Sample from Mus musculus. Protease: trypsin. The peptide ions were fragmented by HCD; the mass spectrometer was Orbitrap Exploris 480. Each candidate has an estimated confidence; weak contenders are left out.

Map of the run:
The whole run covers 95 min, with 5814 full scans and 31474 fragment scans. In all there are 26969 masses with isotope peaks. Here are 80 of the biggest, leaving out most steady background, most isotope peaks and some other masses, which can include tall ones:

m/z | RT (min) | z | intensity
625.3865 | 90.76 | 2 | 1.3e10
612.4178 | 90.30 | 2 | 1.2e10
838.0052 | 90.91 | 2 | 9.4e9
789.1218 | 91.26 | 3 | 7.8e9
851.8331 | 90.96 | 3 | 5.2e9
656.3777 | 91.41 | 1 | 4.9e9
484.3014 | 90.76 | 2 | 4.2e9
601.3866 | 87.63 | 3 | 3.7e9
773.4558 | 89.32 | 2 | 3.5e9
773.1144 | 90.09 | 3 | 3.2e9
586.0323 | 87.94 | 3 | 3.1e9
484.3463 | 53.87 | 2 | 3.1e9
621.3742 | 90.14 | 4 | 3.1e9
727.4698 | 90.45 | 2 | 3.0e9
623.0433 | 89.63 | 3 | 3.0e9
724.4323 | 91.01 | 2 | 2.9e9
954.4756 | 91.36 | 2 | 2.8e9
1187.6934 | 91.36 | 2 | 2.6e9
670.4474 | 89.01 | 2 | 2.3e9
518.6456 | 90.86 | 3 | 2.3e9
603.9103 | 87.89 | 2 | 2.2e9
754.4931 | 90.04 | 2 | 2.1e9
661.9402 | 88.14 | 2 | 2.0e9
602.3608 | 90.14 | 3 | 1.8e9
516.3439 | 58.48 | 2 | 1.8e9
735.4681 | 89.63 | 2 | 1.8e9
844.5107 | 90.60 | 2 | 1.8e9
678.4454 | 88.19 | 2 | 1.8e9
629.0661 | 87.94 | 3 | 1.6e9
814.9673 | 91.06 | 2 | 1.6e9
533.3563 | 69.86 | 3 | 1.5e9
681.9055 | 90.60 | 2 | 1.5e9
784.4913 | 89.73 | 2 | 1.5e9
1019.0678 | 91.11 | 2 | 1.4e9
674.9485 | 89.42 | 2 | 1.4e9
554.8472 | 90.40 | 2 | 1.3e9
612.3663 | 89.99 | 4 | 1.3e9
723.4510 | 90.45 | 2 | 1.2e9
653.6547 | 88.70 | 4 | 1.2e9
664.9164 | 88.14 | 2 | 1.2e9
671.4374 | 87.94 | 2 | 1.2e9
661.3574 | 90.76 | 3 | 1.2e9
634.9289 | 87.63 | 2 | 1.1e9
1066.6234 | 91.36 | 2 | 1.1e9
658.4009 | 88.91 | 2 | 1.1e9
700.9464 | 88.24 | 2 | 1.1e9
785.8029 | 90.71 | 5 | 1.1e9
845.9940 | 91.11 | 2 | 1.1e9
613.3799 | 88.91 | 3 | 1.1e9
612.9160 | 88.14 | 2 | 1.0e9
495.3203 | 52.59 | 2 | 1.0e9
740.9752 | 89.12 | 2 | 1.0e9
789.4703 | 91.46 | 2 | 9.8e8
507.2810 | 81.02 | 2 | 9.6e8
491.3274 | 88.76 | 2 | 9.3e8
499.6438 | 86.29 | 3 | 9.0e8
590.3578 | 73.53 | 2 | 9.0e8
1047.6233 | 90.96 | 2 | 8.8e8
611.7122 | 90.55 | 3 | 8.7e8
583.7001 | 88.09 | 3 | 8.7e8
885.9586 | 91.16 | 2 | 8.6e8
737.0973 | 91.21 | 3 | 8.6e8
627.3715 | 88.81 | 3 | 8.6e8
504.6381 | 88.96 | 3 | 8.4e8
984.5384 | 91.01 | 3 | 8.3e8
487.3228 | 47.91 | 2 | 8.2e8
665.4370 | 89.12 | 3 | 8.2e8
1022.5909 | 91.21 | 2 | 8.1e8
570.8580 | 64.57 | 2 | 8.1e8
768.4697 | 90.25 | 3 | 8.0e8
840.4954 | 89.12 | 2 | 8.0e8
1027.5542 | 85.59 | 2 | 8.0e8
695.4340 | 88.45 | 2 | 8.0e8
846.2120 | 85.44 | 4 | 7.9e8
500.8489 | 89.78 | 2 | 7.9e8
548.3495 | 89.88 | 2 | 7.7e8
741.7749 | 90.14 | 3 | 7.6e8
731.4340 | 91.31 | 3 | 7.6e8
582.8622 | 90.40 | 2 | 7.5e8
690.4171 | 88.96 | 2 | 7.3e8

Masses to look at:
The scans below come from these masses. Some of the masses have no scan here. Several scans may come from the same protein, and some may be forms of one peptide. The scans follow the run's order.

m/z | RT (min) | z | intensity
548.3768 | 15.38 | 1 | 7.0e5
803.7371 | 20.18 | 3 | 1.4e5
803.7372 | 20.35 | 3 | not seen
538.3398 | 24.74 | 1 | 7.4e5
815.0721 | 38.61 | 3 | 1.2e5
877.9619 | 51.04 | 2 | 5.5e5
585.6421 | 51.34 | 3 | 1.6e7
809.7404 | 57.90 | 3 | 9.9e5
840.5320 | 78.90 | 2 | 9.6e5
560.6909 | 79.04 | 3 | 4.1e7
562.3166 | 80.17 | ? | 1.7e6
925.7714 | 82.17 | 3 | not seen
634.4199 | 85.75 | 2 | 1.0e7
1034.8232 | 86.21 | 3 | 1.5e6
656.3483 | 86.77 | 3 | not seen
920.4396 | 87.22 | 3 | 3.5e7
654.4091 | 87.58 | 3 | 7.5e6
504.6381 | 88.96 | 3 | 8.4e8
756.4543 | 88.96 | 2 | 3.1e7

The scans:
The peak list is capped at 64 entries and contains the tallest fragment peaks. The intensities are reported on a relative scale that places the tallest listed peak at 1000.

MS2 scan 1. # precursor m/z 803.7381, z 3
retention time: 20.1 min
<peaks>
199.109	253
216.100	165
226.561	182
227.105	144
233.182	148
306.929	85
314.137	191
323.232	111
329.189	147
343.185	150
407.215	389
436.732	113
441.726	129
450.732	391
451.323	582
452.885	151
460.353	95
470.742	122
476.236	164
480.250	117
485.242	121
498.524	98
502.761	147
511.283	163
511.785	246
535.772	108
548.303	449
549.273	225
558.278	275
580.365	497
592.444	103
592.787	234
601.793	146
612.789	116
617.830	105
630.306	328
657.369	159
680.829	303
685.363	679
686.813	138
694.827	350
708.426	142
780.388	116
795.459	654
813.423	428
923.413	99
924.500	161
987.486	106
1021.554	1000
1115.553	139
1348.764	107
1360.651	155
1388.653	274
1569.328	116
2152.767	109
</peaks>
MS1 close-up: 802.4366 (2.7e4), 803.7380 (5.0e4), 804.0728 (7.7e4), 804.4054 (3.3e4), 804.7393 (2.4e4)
Annotated peaks: y1 +K[TMTpro] at 451.323; y2 +E at 580.365; y3 +Q at 708.426; y4 +S at 795.459; y5 +E at 924.500; y6 +P at 1021.554; y6 2+ at 511.283; b2 +[TMTpro]-QD at 548.303; b3 +H at 685.363; b3 2+ at 343.185; b4 +Q at 813.423; b4 2+ at 407.215; b5 2+ +S at 450.732; b6 +S at 987.486; b7 +Q at 1115.553; b7 2+ at 558.278; b8 2+ +S at 601.793; b9 2+ +G at 630.306; b10 +E at 1388.653; b10 2+ at 694.827; b5-H2O 2+ at 441.726; b6-H2O 2+ at 485.242; b7-H2O 2+ at 549.273; b8-H2O 2+ at 592.787; a3 at 657.369; a10 at 1360.651; internal EP-CO at 199.109; internal QS at 216.100; internal EP at 227.105; internal PES at 314.137
Proposed peptide: [TMTpro]-QDHQSSQSGEPESQEK[TMTpro], probability 0.99
Protein: Pre-mRNA-splicing factor 38B (Prpf38b, Q80SY5)

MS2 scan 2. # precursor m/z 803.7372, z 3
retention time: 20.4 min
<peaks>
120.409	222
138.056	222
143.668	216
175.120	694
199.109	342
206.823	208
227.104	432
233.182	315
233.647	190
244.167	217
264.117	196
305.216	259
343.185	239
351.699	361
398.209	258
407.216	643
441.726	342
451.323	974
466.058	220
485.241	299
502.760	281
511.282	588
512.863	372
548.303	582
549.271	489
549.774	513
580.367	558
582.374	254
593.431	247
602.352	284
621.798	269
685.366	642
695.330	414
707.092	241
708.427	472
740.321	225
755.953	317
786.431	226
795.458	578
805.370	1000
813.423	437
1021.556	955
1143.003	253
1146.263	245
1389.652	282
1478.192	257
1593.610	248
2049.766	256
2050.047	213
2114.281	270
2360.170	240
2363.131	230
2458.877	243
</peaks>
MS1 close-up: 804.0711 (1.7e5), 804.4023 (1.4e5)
The same precursor as scan 1 and at about the same time. Shared peaks include scan 1's b4, b4 2+, y1, y2, y3, y4, y6 and y6 2+.
Annotated peaks: y1 +K[TMTpro] at 451.323; y2 +E at 580.367; y3 +Q at 708.427; y4 +S at 795.458; y6 +PE at 1021.556; y6 2+ at 511.282; b2 +[TMTpro]-QD at 548.303; b3 +H at 685.366; b3 2+ at 343.185; b4 +Q at 813.423; b4 2+ at 407.216; b4-H2O 2+ at 398.209; b5-H2O 2+ at 441.726; b6-H2O 2+ at 485.241; b7-H2O 2+ at 549.271; b9-NH3 2+ at 621.798; internal EP-CO at 199.109; internal EP at 227.104; whole tag at 305.216; b7-H2O 2+ M+1 at 549.774
Proposed peptide: [TMTpro]-QDHQSSQSGEPESQEK[TMTpro], probability 0.99
Protein: Pre-mRNA-splicing factor 38B (Prpf38b, Q80SY5)

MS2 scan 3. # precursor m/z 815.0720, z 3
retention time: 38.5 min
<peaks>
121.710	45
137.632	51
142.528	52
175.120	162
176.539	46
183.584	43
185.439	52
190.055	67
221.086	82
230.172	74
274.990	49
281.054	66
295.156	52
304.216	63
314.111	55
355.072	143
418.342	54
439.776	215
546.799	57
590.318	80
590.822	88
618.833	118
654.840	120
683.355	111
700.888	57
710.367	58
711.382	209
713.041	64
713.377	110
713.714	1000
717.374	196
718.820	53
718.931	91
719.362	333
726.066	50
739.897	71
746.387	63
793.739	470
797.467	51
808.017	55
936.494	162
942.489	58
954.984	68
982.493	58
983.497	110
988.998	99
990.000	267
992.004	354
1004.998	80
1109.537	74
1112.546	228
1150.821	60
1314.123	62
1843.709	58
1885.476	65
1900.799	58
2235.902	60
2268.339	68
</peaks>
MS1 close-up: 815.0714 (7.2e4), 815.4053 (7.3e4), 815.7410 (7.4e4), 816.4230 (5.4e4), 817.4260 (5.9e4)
Annotated peaks: y1 +R at 175.120; y7 at 711.382; y9 +PQ at 936.494; y10 2+ +R at 546.799; y11 2+ +S at 590.318; y12 2+ +E at 654.840; y13 2+ +E at 719.362; y17 3+ at 713.714; b1 +[Acetyl]-M[Oxidation] at 190.055; b6-CH4SO at 942.489; precursor-CH4SO 3+ at 793.739; y11 2+ M+1 at 590.822
Proposed peptide: [Acetyl]-M[Oxidation]DPGK[TMTpro]DEESRPQPSGPPTR, probability 0.90
Protein: DNA excision repair protein ERCC-1 (Ercc1, P07903)

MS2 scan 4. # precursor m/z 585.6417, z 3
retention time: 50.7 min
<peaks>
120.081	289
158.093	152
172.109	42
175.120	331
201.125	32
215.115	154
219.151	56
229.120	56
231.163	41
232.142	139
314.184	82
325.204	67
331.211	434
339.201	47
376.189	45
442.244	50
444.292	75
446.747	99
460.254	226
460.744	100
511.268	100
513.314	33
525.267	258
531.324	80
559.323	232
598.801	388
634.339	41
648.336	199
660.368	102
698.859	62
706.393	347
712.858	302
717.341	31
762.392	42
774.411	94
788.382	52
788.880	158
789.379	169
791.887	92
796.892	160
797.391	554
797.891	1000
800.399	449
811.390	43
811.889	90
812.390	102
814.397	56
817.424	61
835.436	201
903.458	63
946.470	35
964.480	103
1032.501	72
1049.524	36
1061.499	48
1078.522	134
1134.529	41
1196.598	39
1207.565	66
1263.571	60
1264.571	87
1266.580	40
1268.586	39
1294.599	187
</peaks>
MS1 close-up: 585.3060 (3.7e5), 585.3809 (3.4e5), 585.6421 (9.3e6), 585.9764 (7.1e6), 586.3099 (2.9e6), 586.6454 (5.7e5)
Annotated peaks: y1 +R at 175.120; y2 +G at 232.142; y3 +V at 331.211; y4 +E at 460.254; y5 +V at 559.323; y6 +F at 706.393; y7 +E at 835.436; y8 +E at 964.480; y9 +N at 1078.522; y10 +E at 1207.565; y11 +S at 1294.599; b1 2+ +[TMTpro]-R at 231.163; b3 2+ +SE at 339.201; b5 2+ +NE at 460.744; b6 +E at 1049.524; b6 2+ at 525.267; b7 +F at 1196.598; b7 2+ at 598.801; b8 2+ +V at 648.336; b9 2+ +E at 712.858; b10 2+ +V at 762.392; y1-NH3 at 158.093; y2-NH3 at 215.115; y3-NH3 at 314.184; y4-H2O at 442.244; y7-H2O at 817.424; y8-H2O at 946.470; y9-NH3 at 1061.499; b2-NH3 at 531.324; b3-NH3 at 660.368; b4-NH3 at 774.411; b5-NH3 at 903.458; b6-NH3 at 1032.501; internal VE-CO at 201.125; internal VE at 229.120; internal EFV at 376.189; F immonium at 120.081
Proposed peptide: [TMTpro]-RSENEEFVEVGR, probability 0.99
Protein: cAMP-dependent protein kinase type I-alpha regulatory subunit (Prkar1a, Q9DBC7)

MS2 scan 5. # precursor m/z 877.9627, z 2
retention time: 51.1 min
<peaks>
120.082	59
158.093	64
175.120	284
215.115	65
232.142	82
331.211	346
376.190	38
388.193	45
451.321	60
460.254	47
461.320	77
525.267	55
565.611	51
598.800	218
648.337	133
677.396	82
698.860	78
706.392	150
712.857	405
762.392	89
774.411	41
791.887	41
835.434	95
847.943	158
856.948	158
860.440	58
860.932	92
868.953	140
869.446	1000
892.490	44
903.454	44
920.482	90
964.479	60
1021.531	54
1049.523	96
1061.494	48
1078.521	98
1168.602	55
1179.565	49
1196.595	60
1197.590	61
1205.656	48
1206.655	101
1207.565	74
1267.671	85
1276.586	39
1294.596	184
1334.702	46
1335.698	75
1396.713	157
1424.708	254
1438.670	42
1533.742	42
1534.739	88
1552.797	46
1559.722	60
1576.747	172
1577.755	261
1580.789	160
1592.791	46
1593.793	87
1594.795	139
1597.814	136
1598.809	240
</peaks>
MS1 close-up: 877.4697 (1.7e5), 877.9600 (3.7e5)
Same neutral mass as scan 4, at another charge and at about the same time. Recurring here: that scan's y3, y4, y6, y7, y8, y9, y10 and y11.
Annotated peaks: y1 +R at 175.120; y2 +G at 232.142; y3 +V at 331.211; y4 +E at 460.254; y6 +FV at 706.392; y7 +E at 835.434; y8 +E at 964.479; y9 +N at 1078.521; y10 +E at 1207.565; y11 +S at 1294.596; b1 +[TMTpro]-R at 461.320; b3 +SE at 677.396; b5 +NE at 920.482; b6 +E at 1049.523; b6 2+ at 525.267; b7 +F at 1196.595; b7 2+ at 598.800; b8 2+ +V at 648.337; b9 +E at 1424.708; b9 2+ at 712.857; b10 2+ +V at 762.392; b11 +G at 1580.789; y1-NH3 at 158.093; y2-NH3 at 215.115; y9-NH3 at 1061.494; y11-H2O at 1276.586; b4-NH3 at 774.411; b5-NH3 at 903.454; b7-NH3 at 1179.565; a5 at 892.490; a6 at 1021.531; a7 at 1168.602; a9 at 1396.713; a11 at 1552.797; precursor-H2O 2+ at 868.953; precursor-NH3 2+ at 869.446; internal EFV at 376.190; F immonium at 120.082; b7 M+1 at 1197.590
Proposed peptide: [TMTpro]-RSENEEFVEVGR, probability 0.99
Protein: cAMP-dependent protein kinase type I-alpha regulatory subunit (Prkar1a, Q9DBC7)

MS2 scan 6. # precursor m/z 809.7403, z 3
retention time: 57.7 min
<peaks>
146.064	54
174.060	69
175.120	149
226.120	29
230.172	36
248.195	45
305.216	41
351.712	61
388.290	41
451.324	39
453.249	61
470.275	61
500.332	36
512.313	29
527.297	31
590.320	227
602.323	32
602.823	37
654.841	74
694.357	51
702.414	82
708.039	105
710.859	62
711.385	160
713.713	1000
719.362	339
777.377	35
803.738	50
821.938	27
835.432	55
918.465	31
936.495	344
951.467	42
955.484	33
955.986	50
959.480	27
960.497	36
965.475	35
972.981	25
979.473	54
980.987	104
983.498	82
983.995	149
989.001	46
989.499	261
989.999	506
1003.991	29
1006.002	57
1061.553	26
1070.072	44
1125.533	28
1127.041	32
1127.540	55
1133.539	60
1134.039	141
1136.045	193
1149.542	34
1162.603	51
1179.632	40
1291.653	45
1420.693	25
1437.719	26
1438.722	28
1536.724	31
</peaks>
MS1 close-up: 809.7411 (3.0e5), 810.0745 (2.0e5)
Relative to scan 3, this peptide measures about 16.00 Da lighter. Recurring here: that scan's y1, y7, y9, y11 2+, y12 2+, y13 2+ and y17 3+. Shifted by that mass: scan 3's b1 to 174.060.
Annotated peaks: y1 +R at 175.120; y4 +PPT at 470.275; y5 +G at 527.297; y7 +PS at 711.385; y9 +PQ at 936.495; y11 +SR at 1179.632; y11 2+ at 590.320; y12 2+ +E at 654.841; y13 +E at 1437.719; y13 2+ at 719.362; y17 2+ at 1070.072; y17 3+ at 713.713; b1 +[Acetyl]-M at 174.060; b15 2+ at 979.473; b18 2+ +PPT at 1127.041; y4-NH3 at 453.249; y7-NH3 at 694.357; y11-NH3 at 1162.603; y12-NH3 at 1291.653; y13-NH3 at 1420.693; y17-NH3 2+ at 1061.553; a1 at 146.064; precursor-H2O 3+ at 803.738; internal DPGK[TMTpro] at 702.414; internal PGK[TMTpro]DEE at 960.497; whole tag at 305.216; b18 2+ M+1 at 1127.540; y13 M+1 at 1438.722
Proposed peptide: [Acetyl]-MDPGK[TMTpro]DEESRPQPSGPPTR, probability 0.99
Protein: DNA excision repair protein ERCC-1 (Ercc1, P07903)

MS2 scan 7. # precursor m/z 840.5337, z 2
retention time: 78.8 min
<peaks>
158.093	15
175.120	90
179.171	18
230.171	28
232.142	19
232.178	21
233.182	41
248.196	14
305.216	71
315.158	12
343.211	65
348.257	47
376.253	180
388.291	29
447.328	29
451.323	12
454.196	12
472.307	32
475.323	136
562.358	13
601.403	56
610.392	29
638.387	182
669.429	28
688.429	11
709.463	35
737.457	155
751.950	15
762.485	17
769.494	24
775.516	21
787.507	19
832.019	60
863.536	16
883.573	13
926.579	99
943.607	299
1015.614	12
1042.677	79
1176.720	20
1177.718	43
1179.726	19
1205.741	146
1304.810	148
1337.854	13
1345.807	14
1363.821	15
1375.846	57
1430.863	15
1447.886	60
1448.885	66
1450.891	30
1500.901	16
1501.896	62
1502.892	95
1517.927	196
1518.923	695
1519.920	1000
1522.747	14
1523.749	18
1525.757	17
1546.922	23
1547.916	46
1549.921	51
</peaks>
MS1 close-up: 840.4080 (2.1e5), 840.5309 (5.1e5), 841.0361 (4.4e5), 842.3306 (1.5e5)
Annotated peaks: y1 +R at 175.120; y3 +PA at 343.211; y4 +K[TMTpro] at 775.516; y6 +PA at 943.607; y6 2+ at 472.307; y7 +V at 1042.677; y8 +Y at 1205.741; y9 +V at 1304.810; b1 +[TMTpro]-A at 376.253; b2 +V at 475.323; b3 +Y at 638.387; b4 +V at 737.457; b7 +PAK[TMTpro] at 1337.854; b7 2+ at 669.429; y1-NH3 at 158.093; y6-NH3 at 926.579; a1 at 348.257; a2 at 447.328; a3 at 610.392; a4 at 709.463; precursor-NH3 2+ at 832.019; internal PAK[TMTpro] at 601.403; internal PAK[TMTpro]PA at 769.494; whole tag at 305.216
Proposed peptide: [TMTpro]-AVYVPAK[TMTpro]PAR, probability 0.99
Protein: SH3 and multiple ankyrin repeat domains protein 2 (Shank2, Q80Z38)

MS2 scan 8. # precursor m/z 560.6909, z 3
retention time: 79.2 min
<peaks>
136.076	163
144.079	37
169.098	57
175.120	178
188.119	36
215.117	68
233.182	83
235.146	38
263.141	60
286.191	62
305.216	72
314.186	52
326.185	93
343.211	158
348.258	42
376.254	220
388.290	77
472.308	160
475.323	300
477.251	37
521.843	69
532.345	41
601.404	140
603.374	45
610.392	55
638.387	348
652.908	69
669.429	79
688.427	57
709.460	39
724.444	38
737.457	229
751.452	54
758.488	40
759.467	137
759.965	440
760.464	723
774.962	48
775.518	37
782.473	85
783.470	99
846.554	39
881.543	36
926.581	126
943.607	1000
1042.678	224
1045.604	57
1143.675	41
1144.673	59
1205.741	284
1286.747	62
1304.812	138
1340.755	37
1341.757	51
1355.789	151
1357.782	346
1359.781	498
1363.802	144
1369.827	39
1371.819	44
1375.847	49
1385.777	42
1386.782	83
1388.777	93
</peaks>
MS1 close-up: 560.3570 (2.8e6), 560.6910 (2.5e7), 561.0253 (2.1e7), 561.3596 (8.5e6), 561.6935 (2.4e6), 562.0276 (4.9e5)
Same neutral mass as scan 7, in a different charge state and at about the same time. Shared peaks include that scan's y1, y3, y4, y6, y6 2+, y7, y8 and y9.
Annotated peaks: y1 +R at 175.120; y3 +PA at 343.211; y4 +K[TMTpro] at 775.518; y5 +A at 846.554; y6 +P at 943.607; y6 2+ at 472.308; y7 +V at 1042.678; y7 2+ at 521.843; y8 +Y at 1205.741; y8 2+ at 603.374; y9 +V at 1304.812; y9 2+ at 652.908; b1 +[TMTpro]-A at 376.254; b2 +V at 475.323; b3 +Y at 638.387; b4 +V at 737.457; b7 2+ +PAK[TMTpro] at 669.429; y3-NH3 at 326.185; y4-NH3 at 758.488; y6-NH3 at 926.581; a1 at 348.258; a3 at 610.392; a4 at 709.460; internal PA at 169.098; internal VY-CO at 235.146; internal VY at 263.141; internal PAK[TMTpro] at 601.404; Y immonium at 136.076; whole tag at 305.216
Proposed peptide: [TMTpro]-AVYVPAK[TMTpro]PAR, probability 0.99
Protein: SH3 and multiple ankyrin repeat domains protein 2 (Shank2, Q80Z38)

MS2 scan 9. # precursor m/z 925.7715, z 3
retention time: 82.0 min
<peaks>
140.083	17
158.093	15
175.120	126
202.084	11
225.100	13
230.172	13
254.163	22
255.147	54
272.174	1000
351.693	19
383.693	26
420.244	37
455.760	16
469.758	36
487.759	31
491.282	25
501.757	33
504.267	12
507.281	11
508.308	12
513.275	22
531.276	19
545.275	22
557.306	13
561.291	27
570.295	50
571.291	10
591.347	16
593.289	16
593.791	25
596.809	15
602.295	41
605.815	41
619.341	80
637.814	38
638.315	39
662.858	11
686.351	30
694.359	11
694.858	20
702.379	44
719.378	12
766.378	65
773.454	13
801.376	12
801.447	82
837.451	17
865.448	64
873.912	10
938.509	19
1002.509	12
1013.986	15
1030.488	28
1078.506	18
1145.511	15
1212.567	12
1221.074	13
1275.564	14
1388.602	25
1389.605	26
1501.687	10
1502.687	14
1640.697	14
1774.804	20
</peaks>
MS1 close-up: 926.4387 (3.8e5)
Annotated peaks: y1 +R at 175.120; y2 +P at 272.174; y5 +LGD at 557.306; y6 +E at 686.351; y7 +D at 801.376; y9 +TQ at 1030.488; y10 +D at 1145.511; y12 +NE at 1388.602; y13 +L at 1501.687; b1 +[TMTpro]-D at 420.244; b2 +A at 491.282; b3 +Q at 619.341; b4 +M[Oxidation] at 766.378; b5 +V at 865.448; b6 +H at 1002.509; b6 2+ at 501.757; b7 2+ +S at 545.275; b8 2+ +N at 602.295; b9 2+ +A at 637.814; b10 2+ +L at 694.359; y1-NH3 at 158.093; y2-H2O at 254.163; y2-NH3 at 255.147; b4-CH4SO at 702.379; b5-CH4SO at 801.447; b6-CH4SO at 938.509; b8-H2O 2+ at 593.289; a3 at 591.347; a5 at 837.451; internal SN at 202.084; internal HS at 225.100; b9 2+ M+1 at 638.315; y12 M+1 at 1389.605; y13 M+1 at 1502.687
Proposed peptide: [TMTpro]-DAQM[Oxidation]VHSNALNEDTQDELGDPR, probability 0.99
Protein: Alpha-2-macroglobulin receptor-associated protein (Lrpap1, P55302)

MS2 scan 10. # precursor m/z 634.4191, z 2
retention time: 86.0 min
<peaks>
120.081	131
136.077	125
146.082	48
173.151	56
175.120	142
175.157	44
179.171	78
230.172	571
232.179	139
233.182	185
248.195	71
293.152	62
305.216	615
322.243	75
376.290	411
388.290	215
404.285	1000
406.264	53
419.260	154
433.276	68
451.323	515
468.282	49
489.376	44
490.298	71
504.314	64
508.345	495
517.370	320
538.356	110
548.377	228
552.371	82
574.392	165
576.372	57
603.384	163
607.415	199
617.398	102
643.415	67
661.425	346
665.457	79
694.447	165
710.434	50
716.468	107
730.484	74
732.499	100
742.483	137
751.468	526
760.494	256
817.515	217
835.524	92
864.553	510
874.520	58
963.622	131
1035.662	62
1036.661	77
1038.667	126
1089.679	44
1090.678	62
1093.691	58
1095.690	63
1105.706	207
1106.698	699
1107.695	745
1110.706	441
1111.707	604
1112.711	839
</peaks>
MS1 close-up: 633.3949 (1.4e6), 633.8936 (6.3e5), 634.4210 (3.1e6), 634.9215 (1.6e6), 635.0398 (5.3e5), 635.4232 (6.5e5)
Annotated peaks: y1 +K[TMTpro] at 451.323; y2 +G at 508.345; y3 +V at 607.415; y4 +S at 694.447; y5 +G at 751.468; y6 +I at 864.553; b1 +[TMTpro]-V at 404.285; b2 +I at 517.370; b3 +G at 574.392; b4 +S at 661.425; b5 +V at 760.494; b6 +G at 817.515; b4-H2O at 643.415; b5-H2O at 742.483; a1 at 376.290; a2 at 489.376; a5 at 732.499; whole tag at 305.216
Proposed peptide: [TMTpro]-VIGSVGK[TMTpro], probability 0.99
Protein: Integrator complex subunit 6 (Ints6, Q6PCM2)

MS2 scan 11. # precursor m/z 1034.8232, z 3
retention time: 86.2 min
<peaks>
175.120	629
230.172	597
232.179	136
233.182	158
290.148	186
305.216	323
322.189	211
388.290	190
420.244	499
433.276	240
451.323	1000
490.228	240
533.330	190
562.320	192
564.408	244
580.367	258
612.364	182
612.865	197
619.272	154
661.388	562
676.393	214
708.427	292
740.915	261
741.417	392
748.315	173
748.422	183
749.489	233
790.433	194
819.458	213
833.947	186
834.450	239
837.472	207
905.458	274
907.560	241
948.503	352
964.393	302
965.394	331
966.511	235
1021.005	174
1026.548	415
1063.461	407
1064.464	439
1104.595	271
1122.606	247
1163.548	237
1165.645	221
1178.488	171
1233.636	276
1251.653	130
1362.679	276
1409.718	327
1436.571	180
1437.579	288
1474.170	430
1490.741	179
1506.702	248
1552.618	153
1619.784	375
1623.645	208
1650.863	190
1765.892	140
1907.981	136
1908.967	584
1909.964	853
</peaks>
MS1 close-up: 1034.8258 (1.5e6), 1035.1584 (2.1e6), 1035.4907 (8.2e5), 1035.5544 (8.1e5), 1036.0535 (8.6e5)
Annotated peaks: y1 +R at 175.120; y2 +D at 290.148; y4 +AE at 490.228; y5 +E at 619.272; y6 +E at 748.315; y8 +SE at 964.393; y9 +V at 1063.461; y10 +D at 1178.488; y12 +EE at 1436.571; b5 2+ at 612.364; b6 2+ +Q at 676.393; b7 2+ +E at 740.915; b9 2+ +AD at 833.947; whole tag at 305.216; b5 2+ M+1 at 612.865; b7 2+ M+1 at 741.417; b9 2+ M+1 at 834.450; y8 M+1 at 965.394; y9 M+1 at 1064.464; y12 M+1 at 1437.579
Proposed peptide: [TMTpro]-K[TMTpro]VEEEQEADEEDVSEEEAEDR, probability 0.99
Protein: Thioredoxin-related transmembrane protein 1 (Tmx1, Q8VBT0)

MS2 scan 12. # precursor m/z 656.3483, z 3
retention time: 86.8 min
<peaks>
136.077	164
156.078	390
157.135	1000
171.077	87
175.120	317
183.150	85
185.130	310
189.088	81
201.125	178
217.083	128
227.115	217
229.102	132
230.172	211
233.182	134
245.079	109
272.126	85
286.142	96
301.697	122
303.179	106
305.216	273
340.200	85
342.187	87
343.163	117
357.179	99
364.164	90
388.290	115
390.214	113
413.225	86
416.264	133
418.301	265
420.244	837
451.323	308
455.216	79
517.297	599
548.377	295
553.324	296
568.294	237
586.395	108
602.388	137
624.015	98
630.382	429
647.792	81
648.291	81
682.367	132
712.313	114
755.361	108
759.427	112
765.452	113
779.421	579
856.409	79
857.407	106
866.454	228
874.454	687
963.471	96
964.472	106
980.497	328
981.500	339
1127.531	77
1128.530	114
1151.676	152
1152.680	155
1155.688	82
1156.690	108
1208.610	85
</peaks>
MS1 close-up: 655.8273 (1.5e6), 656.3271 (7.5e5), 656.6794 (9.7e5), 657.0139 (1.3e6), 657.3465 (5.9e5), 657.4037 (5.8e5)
Annotated peaks: y1 +R at 175.120; y2 +Q at 303.179; y3 +I at 416.264; y4 +H at 553.324; y5 +E at 682.367; y6 +P at 779.421; y6 2+ at 390.214; y7 +S at 866.454; y8 +N at 980.497; y10 +DI at 1208.610; b1 +[TMTpro]-D at 420.244; b2 +P at 517.297; b3 +I at 630.382; b4 +E at 759.427; b5 +D at 874.454; y8-NH3 at 963.471; a3 at 602.388; internal ED-CO at 217.083; internal ED at 245.079; internal DIN at 343.163; internal PEH at 364.164; internal PIED at 455.216; whole tag at 305.216; y8-NH3 M+1 at 964.472; y8 M+1 at 981.500
Proposed peptide: [TMTpro]-DPIEDINSPEHIQR, probability 0.99
Protein: Gamma-aminobutyric acid type B receptor subunit 2 (Gabbr2, Q80T41)

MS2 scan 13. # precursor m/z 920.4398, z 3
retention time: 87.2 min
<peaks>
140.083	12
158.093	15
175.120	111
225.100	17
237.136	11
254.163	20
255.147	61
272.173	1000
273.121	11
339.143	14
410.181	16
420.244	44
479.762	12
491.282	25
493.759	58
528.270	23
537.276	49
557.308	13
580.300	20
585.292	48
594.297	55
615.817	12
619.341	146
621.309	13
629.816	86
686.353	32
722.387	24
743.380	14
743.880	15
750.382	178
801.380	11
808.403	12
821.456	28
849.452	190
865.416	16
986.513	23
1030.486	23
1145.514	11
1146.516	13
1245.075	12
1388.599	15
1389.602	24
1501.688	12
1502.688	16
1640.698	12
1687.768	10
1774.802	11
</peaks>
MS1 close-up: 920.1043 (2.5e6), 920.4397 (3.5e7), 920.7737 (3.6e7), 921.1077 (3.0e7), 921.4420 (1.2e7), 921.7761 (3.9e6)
Against scan 9, the neutral mass is about 16.00 Da lighter. The peaks in common include scan 9's y2, y5, y6, y7, y9, y10, y12 and y13. Moved by the same mass, divided by the ion's charge: scan 9's b4 to 750.382, b5 to 849.452, b6 to 986.513, b6 2+ to 493.759, b7 2+ to 537.276.
Annotated peaks: y1 +R at 175.120; y2 +P at 272.173; y5 +LGD at 557.308; y6 +E at 686.353; y7 +D at 801.380; y9 +TQ at 1030.486; y10 +D at 1145.514; y12 +NE at 1388.599; y13 +L at 1501.688; b1 +[TMTpro]-D at 420.244; b2 +A at 491.282; b3 +Q at 619.341; b4 +M at 750.382; b5 +V at 849.452; b6 +H at 986.513; b6 2+ at 493.759; b7 2+ +S at 537.276; b8 2+ +N at 594.297; b9 2+ +A at 629.816; b11 2+ +LN at 743.380; b13 2+ +ED at 865.416; y1-NH3 at 158.093; y2-H2O at 254.163; y2-NH3 at 255.147; b7-H2O 2+ at 528.270; b8-H2O 2+ at 585.292; a4 at 722.387; a5 at 821.456; internal HS at 225.100; internal VH at 237.136; internal SNA at 273.121; internal HSN at 339.143; internal HSNA at 410.181; b11 2+ M+1 at 743.880; y10 M+1 at 1146.516; y12 M+1 at 1389.602; y13 M+1 at 1502.688
Proposed peptide: [TMTpro]-DAQMVHSNALNEDTQDELGDPR, probability 0.99
Protein: Alpha-2-macroglobulin receptor-associated protein (Lrpap1, P55302)

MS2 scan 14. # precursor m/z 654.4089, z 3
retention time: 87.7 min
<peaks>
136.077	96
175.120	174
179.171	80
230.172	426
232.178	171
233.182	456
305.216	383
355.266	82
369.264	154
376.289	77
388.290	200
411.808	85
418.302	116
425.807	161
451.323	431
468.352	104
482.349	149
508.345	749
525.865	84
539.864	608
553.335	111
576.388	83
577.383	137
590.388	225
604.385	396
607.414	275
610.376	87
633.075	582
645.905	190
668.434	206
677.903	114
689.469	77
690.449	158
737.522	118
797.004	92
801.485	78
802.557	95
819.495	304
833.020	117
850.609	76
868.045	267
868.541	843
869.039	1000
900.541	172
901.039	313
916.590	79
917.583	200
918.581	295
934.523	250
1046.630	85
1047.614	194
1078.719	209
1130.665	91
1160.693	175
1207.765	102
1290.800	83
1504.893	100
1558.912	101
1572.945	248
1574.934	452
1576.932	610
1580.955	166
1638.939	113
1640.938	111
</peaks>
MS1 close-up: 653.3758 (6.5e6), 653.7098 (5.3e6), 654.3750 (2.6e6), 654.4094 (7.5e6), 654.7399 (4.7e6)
Annotated peaks: y1 +K[TMTpro] at 451.323; y2 +G at 508.345; y3 +V at 607.414; b1 +[TMTpro]-K[TMTpro] at 737.522; b1 2+ at 369.264; b2 +L at 850.609; b2 2+ at 425.807; b3 2+ +I at 482.349; b4 +D at 1078.719; b4 2+ at 539.864; b5 +E at 1207.765; b5 2+ at 604.385; b6 2+ +M[Oxidation] at 677.903; y3-NH3 at 590.388; y4-CH4SO at 690.449; y5-CH4SO at 819.495; y6-CH4SO at 934.523; y7-CH4SO at 1047.614; y8-CH4SO at 1160.693; b6-CH4SO at 1290.800; precursor-CH4SO 3+ at 633.075; whole tag at 305.216
Proposed peptide: [TMTpro]-K[TMTpro]LIDEM[Oxidation]VGK[TMTpro], probability 0.99
Protein: Protein XRP2 (Rp2, Q9EPK2)

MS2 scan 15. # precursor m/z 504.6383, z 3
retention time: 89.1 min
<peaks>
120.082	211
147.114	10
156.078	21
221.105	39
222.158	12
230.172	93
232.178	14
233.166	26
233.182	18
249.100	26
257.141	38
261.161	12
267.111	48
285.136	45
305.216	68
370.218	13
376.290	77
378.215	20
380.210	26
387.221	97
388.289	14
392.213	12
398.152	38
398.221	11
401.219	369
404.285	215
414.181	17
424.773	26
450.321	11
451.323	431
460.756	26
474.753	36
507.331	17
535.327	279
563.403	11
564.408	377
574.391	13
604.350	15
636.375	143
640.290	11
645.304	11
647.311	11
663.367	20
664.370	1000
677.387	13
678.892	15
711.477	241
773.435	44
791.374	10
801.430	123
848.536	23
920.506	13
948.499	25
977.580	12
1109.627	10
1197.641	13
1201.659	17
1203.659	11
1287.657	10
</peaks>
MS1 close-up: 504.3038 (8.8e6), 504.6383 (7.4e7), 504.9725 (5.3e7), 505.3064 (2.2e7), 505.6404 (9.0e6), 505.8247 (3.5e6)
Annotated peaks: y1 +K[TMTpro] at 451.323; y2 +I at 564.408; y3 +F at 711.477; y4 +H at 848.536; y4 2+ at 424.773; y5 +E at 977.580; b1 +[TMTpro]-V at 404.285; b2 +M at 535.327; b3 +E at 664.370; b4 +H at 801.430; b4 2+ at 401.219; b5 +F at 948.499; b5 2+ at 474.753; b4-H2O 2+ at 392.213; a1 at 376.290; a2 at 507.331; a3 at 636.375; a4 at 773.435; a5 at 920.506; internal FI-CO at 233.166; internal EH-H2O at 249.100; internal HF-CO at 257.141; internal FI at 261.161; internal EH at 267.111; internal HF at 285.136; internal MEH at 398.152; internal HFI at 398.221; internal EHF at 414.181; F immonium at 120.082; whole tag at 305.216
Proposed peptide: [TMTpro]-VMEHFIK[TMTpro], probability 0.99
Protein: Endoplasmic reticulum chaperone BiP (Hspa5, P20029)

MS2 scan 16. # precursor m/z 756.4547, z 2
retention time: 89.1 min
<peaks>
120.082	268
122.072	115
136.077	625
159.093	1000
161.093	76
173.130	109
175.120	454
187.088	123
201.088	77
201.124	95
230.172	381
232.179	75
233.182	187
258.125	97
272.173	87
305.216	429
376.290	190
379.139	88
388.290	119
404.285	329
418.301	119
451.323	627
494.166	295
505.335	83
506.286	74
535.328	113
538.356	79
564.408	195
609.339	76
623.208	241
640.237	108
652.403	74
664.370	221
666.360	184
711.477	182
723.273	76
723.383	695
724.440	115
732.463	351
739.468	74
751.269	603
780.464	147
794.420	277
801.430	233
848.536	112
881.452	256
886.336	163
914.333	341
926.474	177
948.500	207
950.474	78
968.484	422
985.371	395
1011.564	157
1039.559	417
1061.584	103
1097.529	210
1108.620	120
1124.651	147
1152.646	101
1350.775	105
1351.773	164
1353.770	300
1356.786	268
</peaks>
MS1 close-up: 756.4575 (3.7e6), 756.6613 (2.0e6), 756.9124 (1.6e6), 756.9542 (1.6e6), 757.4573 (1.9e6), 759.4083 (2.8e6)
Same neutral mass as scan 15, at another charge and at about the same time. Shared peaks include scan 15's b2, b3, b4, b5, y1, y2, y3 and y4.
Annotated peaks: y1 +K[TMTpro] at 451.323; y2 +I at 564.408; y3 +F at 711.477; y4 +H at 848.536; y6 +ME at 1108.620; b1 +[TMTpro]-V at 404.285; b2 +M at 535.328; b3 +E at 664.370; b4 +H at 801.430; b5 +F at 948.500; b6 +I at 1061.584; a1 at 376.290; F immonium at 120.082; whole tag at 305.216
Proposed peptide: [TMTpro]-VMEHFIK[TMTpro], probability 0.99
Protein: Endoplasmic reticulum chaperone BiP (Hspa5, P20029)

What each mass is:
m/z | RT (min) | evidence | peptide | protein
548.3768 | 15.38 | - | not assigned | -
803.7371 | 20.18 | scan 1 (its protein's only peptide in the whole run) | [TMTpro]-QDHQSSQSGEPESQEK[TMTpro] | Prpf38b (rests on one peptide)
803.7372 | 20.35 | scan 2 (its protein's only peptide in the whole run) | [TMTpro]-QDHQSSQSGEPESQEK[TMTpro] | Prpf38b (rests on one peptide)
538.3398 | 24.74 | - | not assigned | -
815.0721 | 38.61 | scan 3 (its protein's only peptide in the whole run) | [Acetyl]-M[Oxidation]DPGK[TMTpro]DEESRPQPSGPPTR | Ercc1 (rests on one peptide)
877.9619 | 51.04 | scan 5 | [TMTpro]-RSENEEFVEVGR | Prkar1a
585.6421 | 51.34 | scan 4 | [TMTpro]-RSENEEFVEVGR | Prkar1a
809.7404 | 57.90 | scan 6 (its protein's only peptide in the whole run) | [Acetyl]-MDPGK[TMTpro]DEESRPQPSGPPTR | Ercc1 (rests on one peptide)
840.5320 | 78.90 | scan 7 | [TMTpro]-AVYVPAK[TMTpro]PAR | Shank2
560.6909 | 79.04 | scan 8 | [TMTpro]-AVYVPAK[TMTpro]PAR | Shank2
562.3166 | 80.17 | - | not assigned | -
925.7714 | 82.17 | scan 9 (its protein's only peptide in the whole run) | [TMTpro]-DAQM[Oxidation]VHSNALNEDTQDELGDPR | Lrpap1 (rests on one peptide)
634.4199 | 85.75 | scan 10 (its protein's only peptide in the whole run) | [TMTpro]-VIGSVGK[TMTpro] | Ints6 (rests on one peptide)
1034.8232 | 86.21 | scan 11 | [TMTpro]-K[TMTpro]VEEEQEADEEDVSEEEAEDR | Tmx1
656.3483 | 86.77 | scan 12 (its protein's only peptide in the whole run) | [TMTpro]-DPIEDINSPEHIQR | Gabbr2 (rests on one peptide)
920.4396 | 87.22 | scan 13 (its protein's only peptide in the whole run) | [TMTpro]-DAQMVHSNALNEDTQDELGDPR | Lrpap1 (rests on one peptide)
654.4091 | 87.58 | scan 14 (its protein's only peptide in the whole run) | [TMTpro]-K[TMTpro]LIDEM[Oxidation]VGK[TMTpro] | Rp2 (rests on one peptide)
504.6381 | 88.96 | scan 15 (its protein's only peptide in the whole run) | [TMTpro]-VMEHFIK[TMTpro] | Hspa5 (rests on one peptide)
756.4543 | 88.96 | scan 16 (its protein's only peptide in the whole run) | [TMTpro]-VMEHFIK[TMTpro] | Hspa5 (rests on one peptide)